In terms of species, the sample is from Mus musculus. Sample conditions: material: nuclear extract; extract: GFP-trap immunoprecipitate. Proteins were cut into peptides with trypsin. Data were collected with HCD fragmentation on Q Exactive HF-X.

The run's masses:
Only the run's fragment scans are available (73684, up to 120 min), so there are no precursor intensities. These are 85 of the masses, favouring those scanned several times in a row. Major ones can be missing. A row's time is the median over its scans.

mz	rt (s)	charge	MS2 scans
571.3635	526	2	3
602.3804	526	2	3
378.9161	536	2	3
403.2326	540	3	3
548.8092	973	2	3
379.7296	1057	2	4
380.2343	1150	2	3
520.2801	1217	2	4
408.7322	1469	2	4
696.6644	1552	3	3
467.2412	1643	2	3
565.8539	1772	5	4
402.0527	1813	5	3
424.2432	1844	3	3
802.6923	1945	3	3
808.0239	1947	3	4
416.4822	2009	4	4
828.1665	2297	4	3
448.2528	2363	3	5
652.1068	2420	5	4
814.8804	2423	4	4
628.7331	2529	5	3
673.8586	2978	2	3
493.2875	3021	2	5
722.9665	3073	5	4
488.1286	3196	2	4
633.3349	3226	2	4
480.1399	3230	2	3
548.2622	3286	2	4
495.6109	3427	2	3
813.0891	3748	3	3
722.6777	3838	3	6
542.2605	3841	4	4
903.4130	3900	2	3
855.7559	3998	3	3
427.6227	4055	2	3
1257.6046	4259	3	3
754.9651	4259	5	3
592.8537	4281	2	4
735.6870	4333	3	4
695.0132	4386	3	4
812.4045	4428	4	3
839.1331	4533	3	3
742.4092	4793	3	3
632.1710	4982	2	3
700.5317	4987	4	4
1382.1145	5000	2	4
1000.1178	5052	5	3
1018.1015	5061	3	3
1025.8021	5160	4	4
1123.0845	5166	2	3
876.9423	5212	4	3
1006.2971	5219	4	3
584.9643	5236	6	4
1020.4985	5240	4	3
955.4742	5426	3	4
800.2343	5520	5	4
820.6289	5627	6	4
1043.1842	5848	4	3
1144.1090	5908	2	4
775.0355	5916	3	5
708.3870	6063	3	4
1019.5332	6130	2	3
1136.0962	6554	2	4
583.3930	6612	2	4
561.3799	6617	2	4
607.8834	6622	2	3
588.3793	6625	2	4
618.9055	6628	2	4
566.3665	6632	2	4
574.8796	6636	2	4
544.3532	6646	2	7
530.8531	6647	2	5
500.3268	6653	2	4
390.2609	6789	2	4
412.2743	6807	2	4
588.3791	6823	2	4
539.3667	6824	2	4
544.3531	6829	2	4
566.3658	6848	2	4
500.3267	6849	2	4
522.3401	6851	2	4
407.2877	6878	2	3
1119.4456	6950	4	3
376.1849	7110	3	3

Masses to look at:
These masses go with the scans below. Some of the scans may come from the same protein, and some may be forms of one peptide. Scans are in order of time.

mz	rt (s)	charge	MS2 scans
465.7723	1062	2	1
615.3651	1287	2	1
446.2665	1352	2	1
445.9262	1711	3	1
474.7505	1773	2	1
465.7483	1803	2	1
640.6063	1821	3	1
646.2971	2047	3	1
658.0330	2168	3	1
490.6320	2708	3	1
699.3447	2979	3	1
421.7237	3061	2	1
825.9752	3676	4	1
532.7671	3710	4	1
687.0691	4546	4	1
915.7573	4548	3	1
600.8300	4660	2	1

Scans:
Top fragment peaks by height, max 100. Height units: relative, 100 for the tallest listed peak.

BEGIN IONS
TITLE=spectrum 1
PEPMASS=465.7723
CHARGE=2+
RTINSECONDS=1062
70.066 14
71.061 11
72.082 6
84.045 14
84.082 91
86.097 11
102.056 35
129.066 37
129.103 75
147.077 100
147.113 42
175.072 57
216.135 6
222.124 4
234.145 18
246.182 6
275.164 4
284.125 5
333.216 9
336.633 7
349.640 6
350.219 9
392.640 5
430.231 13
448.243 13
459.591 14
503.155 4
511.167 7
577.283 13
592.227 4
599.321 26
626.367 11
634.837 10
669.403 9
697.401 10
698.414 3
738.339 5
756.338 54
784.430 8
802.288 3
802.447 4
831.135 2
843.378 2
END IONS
Sequence: RVLEQASK (confidence 0.60)
Fragment annotation:
y1: 147.113
y2: 234.145
b5: 626.367
b6: 697.401
b7: 784.430
y1-H2O: 129.103
y2-H2O: 216.135
a6: 669.403
imm. V: 72.082
imm. E-H2O: 84.045
imm. K-NH3: 84.082
imm. L/I: 86.097
imm. E: 102.056

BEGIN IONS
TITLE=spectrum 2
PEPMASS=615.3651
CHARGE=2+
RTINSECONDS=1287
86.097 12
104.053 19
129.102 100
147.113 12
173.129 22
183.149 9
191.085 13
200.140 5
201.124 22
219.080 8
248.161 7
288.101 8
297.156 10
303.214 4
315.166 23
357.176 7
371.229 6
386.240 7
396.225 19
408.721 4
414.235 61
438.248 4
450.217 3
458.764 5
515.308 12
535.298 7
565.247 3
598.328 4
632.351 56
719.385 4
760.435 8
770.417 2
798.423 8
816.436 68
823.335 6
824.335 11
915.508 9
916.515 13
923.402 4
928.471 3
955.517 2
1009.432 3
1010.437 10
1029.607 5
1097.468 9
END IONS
Sequence: SLLGVKENNKK (confidence 0.99)
Fragment annotation:
y1: 147.113
y6: 760.435
y8: 916.515
y8++: 458.764
y9: 1029.607
y9++: 515.308
b2: 201.124
b4: 371.229
b9: 955.517
y1-H2O: 129.102
a2: 173.129
imm. L/I: 86.097
Likely co-fragmented peptide: DAKVPSPPPGHK, 2+, precursor 615.34. Ions: b3 315.166, b4 414.235, y4 438.248, y5 535.298, y6 632.351, y7 719.385, y8 816.436, y9 915.508

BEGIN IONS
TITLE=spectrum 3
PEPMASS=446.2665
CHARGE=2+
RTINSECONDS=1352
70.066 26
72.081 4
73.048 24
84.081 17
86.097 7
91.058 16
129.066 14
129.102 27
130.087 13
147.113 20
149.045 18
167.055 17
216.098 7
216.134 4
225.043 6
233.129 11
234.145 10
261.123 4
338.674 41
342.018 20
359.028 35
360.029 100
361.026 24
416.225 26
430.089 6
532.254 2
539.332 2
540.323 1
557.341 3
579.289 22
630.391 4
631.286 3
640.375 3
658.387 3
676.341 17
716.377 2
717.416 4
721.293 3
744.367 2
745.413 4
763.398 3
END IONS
Sequence: KSKTAAASK (confidence 0.65); alternatively RLSLSTSK (confidence 0.10)
Fragment annotation, assuming the first:
y1: 147.113
y2: 234.145
b2: 216.134
b7: 658.387
b8: 745.413
y1-H2O: 129.102
y1-NH3: 130.087
b7-H2O: 640.375
a7: 630.391
imm. K-NH3: 84.081

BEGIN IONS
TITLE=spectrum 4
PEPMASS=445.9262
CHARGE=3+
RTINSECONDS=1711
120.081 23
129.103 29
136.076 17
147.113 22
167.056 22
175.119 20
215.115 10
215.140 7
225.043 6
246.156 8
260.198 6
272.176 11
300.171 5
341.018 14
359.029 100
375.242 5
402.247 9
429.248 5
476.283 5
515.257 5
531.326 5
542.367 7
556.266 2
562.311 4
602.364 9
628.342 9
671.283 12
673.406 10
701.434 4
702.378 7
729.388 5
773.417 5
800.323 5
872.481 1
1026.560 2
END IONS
Sequence: VLPGPVAPENSKK (confidence 0.90)
Fragment annotation:
y1: 147.113
y4: 476.283
y6: 702.378
y7: 773.417
y8: 872.481
y10: 1026.560
y11++: 562.311
y1-H2O: 129.103

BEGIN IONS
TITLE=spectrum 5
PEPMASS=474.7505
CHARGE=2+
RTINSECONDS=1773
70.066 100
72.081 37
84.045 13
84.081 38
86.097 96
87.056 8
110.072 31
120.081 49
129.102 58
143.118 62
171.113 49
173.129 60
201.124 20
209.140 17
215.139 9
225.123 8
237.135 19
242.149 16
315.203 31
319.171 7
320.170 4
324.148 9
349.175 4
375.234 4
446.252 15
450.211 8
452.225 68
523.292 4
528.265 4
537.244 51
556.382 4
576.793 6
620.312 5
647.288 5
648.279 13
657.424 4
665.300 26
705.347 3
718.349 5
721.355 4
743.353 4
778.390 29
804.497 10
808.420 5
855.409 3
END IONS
Sequence: AVLQSMSGR (confidence 0.99)
Fragment annotation:
y3: 319.171
y4: 450.211
y5: 537.244
y6: 665.300
y7: 778.390
b2: 171.113
y6-H2O: 647.288
y6-NH3: 648.279
y6-H2O++: 324.148
a2: 143.118
imm. V: 72.081
imm. Q-NH3: 84.045
imm. L/I: 86.097
Likely co-fragmented peptide: HVTNPAFTKLPAK, 3+, precursor 475.27. Ions: b2 237.135, y3 315.203, b4 452.225, y5 556.382, b6 620.312, y6 657.424, y7 804.497

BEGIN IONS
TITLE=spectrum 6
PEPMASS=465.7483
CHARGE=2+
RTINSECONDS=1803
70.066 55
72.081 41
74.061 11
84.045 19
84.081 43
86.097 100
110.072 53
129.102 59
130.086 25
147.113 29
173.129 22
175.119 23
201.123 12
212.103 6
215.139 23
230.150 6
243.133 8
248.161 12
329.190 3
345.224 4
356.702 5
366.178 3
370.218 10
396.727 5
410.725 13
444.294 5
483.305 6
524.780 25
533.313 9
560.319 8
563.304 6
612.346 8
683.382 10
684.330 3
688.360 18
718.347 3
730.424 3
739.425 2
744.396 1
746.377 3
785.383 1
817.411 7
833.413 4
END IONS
Sequence: LEDEVVAR (confidence 0.98)
Fragment annotation:
y1: 175.119
y3: 345.224
y4: 444.294
y6: 688.360
y7: 817.411
b2: 243.133
a2: 215.139
imm. V: 72.081
imm. E-H2O: 84.045
imm. L/I: 86.097

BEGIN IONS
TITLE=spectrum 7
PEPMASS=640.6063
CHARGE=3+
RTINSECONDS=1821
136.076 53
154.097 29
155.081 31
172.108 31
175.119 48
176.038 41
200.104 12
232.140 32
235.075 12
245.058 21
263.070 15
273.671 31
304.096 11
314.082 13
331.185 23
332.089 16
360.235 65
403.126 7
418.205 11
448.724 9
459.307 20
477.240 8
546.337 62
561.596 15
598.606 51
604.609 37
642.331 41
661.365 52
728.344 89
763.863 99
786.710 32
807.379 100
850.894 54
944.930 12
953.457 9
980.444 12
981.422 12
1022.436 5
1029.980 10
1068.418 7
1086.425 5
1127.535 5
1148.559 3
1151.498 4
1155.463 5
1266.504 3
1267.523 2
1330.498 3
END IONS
Sequence: none found

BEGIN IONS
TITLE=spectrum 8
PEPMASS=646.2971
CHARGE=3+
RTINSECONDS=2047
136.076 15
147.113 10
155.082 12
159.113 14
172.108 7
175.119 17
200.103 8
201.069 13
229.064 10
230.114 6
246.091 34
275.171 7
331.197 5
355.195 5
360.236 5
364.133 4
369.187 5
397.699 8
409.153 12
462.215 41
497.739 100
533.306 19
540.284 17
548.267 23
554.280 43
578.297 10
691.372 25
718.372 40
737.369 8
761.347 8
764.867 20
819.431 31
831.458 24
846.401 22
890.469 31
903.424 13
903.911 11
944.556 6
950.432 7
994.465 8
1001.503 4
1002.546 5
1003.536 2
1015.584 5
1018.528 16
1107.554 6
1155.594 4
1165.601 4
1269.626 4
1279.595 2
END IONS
Sequence: MNYMQNHQAGASAASLSR (confidence 0.99)
Fragment annotation:
y1: 175.119
y5: 533.306
y7: 691.372
y9: 819.431
y10: 890.469
y11: 1018.528
y12: 1155.594
y12++: 578.297
y13: 1269.626
y15++: 764.867
y16++: 846.401
y17++: 903.424
b2: 246.091
b3: 409.153
y11-NH3: 1001.503
b2-NH3: 229.064
internal AGA: 200.103
imm. Y: 136.076
Likely co-fragmented peptide: TQVRDHGEALLAVGSEQK, 3+, precursor 646.67. Ions: y1 147.113, b2 230.114, y2 275.171, y5 548.267, y7 718.372, b6 737.369, y8 831.458, b9 994.465, y10 1015.584, b10 1107.554

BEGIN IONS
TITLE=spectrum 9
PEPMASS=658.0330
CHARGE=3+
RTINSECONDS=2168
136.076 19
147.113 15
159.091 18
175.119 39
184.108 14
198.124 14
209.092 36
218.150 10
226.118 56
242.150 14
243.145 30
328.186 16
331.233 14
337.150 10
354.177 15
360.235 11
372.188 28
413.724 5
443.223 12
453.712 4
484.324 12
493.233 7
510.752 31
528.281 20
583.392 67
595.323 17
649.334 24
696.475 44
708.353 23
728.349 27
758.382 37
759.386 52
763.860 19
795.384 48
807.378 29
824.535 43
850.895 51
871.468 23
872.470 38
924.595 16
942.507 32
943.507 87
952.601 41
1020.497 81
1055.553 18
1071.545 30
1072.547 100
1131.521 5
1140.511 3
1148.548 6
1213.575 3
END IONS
Sequence: RITLVLQQPQSGGPQGHR (confidence 0.90)
Fragment annotation:
y1: 175.119
y7: 708.353
y8: 795.384
y10: 1020.497
y10++: 510.752
y11: 1148.548
b4: 484.324
b5: 583.392
b6: 696.475
b7: 824.535
b8: 952.601
y9-NH3++: 453.712
y11-NH3: 1131.521
a8: 924.595
internal QQP: 354.177

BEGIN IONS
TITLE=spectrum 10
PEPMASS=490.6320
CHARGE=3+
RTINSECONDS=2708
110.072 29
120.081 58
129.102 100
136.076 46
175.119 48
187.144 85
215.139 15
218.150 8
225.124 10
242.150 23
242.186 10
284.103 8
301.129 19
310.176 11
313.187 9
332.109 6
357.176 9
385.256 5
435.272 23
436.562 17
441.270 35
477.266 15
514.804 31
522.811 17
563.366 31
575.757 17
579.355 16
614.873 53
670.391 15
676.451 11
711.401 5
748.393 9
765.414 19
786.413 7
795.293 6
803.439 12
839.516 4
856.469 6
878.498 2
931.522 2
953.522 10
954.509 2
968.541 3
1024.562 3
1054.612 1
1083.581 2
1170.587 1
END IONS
Sequence: LQAILKPMMLRR (confidence 0.99)
Fragment annotation:
y1: 175.119
y6: 803.439
y8++: 522.811
y9++: 579.355
y10++: 614.873
b2: 242.150
b3: 313.187
y6-NH3: 786.413
y11-NH3++: 670.391
b2-NH3: 225.124

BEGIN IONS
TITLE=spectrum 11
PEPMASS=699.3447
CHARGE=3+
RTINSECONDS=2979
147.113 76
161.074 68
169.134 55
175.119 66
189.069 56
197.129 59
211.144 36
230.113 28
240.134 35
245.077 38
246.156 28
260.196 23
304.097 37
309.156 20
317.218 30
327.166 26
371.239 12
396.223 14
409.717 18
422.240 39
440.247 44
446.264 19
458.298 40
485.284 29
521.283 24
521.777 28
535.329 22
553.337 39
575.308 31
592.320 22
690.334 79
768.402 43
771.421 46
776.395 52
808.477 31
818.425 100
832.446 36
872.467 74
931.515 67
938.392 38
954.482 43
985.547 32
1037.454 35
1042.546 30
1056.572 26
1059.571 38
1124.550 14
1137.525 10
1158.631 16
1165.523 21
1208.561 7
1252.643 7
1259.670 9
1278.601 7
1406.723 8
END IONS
Sequence: GMDEKEFTVQIKDEEGLK (confidence 0.99)
Fragment annotation:
y1: 147.113
y2: 260.196
y3: 317.218
y4: 446.264
y5: 575.308
y6: 690.334
y7: 818.425
y7++: 409.717
y8: 931.515
y9: 1059.571
y10: 1158.631
y11: 1259.670
y13++: 768.402
y14++: 832.446
y16++: 954.482
b2: 189.069
b3: 304.097
b8: 938.392
b9: 1037.454
b10: 1165.523
b11: 1278.601
b12: 1406.723
y9-NH3: 1042.546
y9-H2O++: 521.283
y9-NH3++: 521.777
a2: 161.074
a10: 1137.525
internal DE: 245.077

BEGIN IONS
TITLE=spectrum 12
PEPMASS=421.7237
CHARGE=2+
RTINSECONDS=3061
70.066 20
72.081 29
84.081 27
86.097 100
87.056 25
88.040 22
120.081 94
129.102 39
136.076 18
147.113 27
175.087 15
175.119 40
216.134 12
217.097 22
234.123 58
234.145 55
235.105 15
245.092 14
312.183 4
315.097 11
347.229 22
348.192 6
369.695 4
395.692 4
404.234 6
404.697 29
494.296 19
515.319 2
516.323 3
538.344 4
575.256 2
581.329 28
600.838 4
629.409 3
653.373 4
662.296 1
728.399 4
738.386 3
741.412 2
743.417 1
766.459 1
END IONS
Sequence: NFSFLSK (confidence 0.99)
Fragment annotation:
y1: 147.113
y2: 234.145
y3: 347.229
y4: 494.296
y5: 581.329
y6: 728.399
y1-H2O: 129.102
y2-H2O: 216.134
b2-NH3: 245.092
a1: 87.056
a2: 234.123
internal SFL: 348.192
imm. K-NH3: 84.081
imm. L/I: 86.097
imm. F: 120.081

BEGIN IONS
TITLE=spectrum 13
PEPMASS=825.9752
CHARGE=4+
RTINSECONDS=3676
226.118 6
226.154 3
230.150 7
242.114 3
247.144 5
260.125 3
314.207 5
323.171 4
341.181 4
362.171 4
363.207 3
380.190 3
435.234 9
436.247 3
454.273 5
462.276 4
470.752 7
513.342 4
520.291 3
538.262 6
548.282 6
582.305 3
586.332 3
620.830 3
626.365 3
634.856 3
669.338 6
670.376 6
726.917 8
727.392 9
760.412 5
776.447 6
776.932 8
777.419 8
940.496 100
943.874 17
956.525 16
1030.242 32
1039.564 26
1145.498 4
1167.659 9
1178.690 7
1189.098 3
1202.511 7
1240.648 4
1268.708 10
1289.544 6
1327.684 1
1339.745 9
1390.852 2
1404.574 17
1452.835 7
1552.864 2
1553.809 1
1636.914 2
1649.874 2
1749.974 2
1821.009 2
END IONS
Sequence: VLTGTPLRPGVSIVSGNTVLATKVPGNQAAVQR (confidence 0.90)
Fragment annotation:
y9: 940.496
y9++: 470.752
y10: 1039.564
y10++: 520.291
y11: 1167.659
y12: 1268.708
y12++: 634.856
y13: 1339.745
y13++: 670.376
y14: 1452.835
y14++: 726.917
y15++: 776.447
y28+++: 943.874
y31+++: 1030.242
b3: 314.207
b12: 1178.690
b14: 1390.852
b18: 1749.974
internal TK: 230.150
internal TGT-H2O: 242.114
internal TGT: 260.125
internal PGVS: 341.181

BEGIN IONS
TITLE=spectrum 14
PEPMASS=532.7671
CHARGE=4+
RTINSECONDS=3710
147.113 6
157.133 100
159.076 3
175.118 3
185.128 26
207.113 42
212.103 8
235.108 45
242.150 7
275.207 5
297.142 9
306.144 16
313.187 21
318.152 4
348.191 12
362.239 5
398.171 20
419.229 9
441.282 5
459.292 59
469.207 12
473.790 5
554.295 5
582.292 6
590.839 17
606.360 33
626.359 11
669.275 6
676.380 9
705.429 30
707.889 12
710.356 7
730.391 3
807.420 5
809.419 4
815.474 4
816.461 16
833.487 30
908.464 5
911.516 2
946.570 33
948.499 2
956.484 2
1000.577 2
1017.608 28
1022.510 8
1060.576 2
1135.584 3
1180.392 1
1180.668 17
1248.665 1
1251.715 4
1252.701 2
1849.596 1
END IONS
Sequence: GAGHTNMPNLLNTMMELRK (confidence 0.90)
Fragment annotation:
y1: 147.113
y5: 676.380
y6: 807.420
y7: 908.464
y8: 1022.510
y9: 1135.584
y10: 1248.665
y12++: 730.391
b7: 669.275

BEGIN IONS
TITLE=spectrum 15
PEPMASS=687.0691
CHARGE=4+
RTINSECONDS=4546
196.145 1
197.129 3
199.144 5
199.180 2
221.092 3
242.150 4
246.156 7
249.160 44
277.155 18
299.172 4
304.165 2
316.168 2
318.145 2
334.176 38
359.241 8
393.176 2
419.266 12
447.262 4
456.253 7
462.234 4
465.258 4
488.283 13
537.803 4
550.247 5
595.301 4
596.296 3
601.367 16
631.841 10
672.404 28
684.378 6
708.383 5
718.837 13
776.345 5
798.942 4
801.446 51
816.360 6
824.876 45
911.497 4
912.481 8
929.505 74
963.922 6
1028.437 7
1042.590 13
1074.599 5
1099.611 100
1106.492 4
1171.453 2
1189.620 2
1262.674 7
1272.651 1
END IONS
Sequence: VVSTFGVEYDPDNMQFHWDRFR (confidence 0.90)
Fragment annotation:
y8++: 596.296
y10++: 718.837
y11++: 776.345
y12++: 824.876
y12+++: 550.247
y14++: 963.922
y15++: 1028.437
y17++: 1106.492
b2: 199.144
y12-NH3++: 816.360

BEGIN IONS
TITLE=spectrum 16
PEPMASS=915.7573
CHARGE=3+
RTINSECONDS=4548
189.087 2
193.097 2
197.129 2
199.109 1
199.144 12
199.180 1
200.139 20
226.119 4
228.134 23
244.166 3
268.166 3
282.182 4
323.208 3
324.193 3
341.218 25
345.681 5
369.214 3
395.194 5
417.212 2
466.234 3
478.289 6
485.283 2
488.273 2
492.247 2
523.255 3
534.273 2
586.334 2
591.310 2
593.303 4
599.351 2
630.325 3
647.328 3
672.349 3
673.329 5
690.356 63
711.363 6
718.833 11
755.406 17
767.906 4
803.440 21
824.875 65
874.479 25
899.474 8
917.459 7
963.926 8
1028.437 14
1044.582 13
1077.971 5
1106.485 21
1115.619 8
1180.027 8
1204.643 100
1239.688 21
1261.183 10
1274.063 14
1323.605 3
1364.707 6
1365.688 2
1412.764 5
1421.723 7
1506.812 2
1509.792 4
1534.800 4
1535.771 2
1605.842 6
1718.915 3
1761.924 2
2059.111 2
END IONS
The same neutral mass as scan 15, at another charge and at about the same time. Recurring here: scan 15's b2, y10++, y12++, y14++, y15++ and y17++.
Sequence: VVSTFGVEYDPDNMQFHWDRFR (confidence 0.90)
Fragment annotation:
y3: 478.289
y10++: 718.833
y12++: 824.875
y14++: 963.926
y15++: 1028.437
y16++: 1077.971
y17++: 1106.485
y18++: 1180.027
y20++: 1274.063
y21++: 1323.605
b2: 199.144
b6: 591.310
y7-H2O++: 523.255
b3-H2O: 268.166
b4-H2O: 369.214

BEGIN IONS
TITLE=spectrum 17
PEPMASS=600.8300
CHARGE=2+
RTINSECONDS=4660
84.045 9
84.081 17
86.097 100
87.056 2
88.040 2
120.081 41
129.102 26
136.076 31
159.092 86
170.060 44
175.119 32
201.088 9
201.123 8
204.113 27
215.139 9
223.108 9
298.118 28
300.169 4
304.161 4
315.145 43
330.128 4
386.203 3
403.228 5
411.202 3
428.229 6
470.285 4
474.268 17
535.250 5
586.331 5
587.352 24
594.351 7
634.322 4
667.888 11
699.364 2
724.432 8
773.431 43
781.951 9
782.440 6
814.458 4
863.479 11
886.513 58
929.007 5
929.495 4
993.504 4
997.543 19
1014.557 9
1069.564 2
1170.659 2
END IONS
Sequence: WQIWLAVER (confidence 0.99)
Fragment annotation:
y1: 175.119
y2: 304.161
y3: 403.228
y4: 474.268
y5: 587.352
y6: 773.431
y7: 886.513
b2: 315.145
b3: 428.229
y3-NH3: 386.203
y8-NH3: 997.543
b2-NH3: 298.118
b3-NH3: 411.202
internal IW: 300.169
imm. E-H2O: 84.045
imm. L/I: 86.097
imm. W: 159.092

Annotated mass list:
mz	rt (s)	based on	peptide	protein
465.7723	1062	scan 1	RVLEQASK (uncertain)	-
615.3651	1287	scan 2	SLLGVKENNKK	Rnps1
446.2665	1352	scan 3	KSKTAAASK (uncertain)	Chd8, if the peptide is right
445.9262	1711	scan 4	VLPGPVAPENSKK	Chd8
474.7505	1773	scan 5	AVLQSMSGR	Chd8 (or a close relative)
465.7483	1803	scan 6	LEDEVVAR	Chd8
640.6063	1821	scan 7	no label	-
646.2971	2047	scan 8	MNYMQNHQAGASAASLSR	Chd8
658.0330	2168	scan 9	RITLVLQQPQSGGPQGHR	Chd8
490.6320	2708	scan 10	LQAILKPMMLRR	Chd8 (or a close relative)
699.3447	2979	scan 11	GMDEKEFTVQIKDEEGLK	Chd8
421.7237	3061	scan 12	NFSFLSK	Chd8 (or a close relative)
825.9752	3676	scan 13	VLTGTPLRPGVSIVSGNTVLATKVPGNQAAVQR	Chd8
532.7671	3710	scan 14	GAGHTNMPNLLNTMMELRK	Chd8
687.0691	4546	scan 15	VVSTFGVEYDPDNMQFHWDRFR	Chd8
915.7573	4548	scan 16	VVSTFGVEYDPDNMQFHWDRFR	Chd8
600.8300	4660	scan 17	WQIWLAVER	Nrde2

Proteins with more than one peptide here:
- Scans 4, 5, 6, 8, 9, 10, 11, 12, 13, 14, 15 and 16: 11 peptides of Chromodomain-helicase-DNA-binding protein 8 (Chd8, Q09XV5). These scans cover residues 205-237, 286-303, 1023-1034, 1070-1095, 1282-1290, 1811-1832, 1964-1981, 2028-2035, 2247-2264 and 2407-2419 of its 2582 residues. 3 of the peptides could also come from a close relative. Scan 3 may belong here too.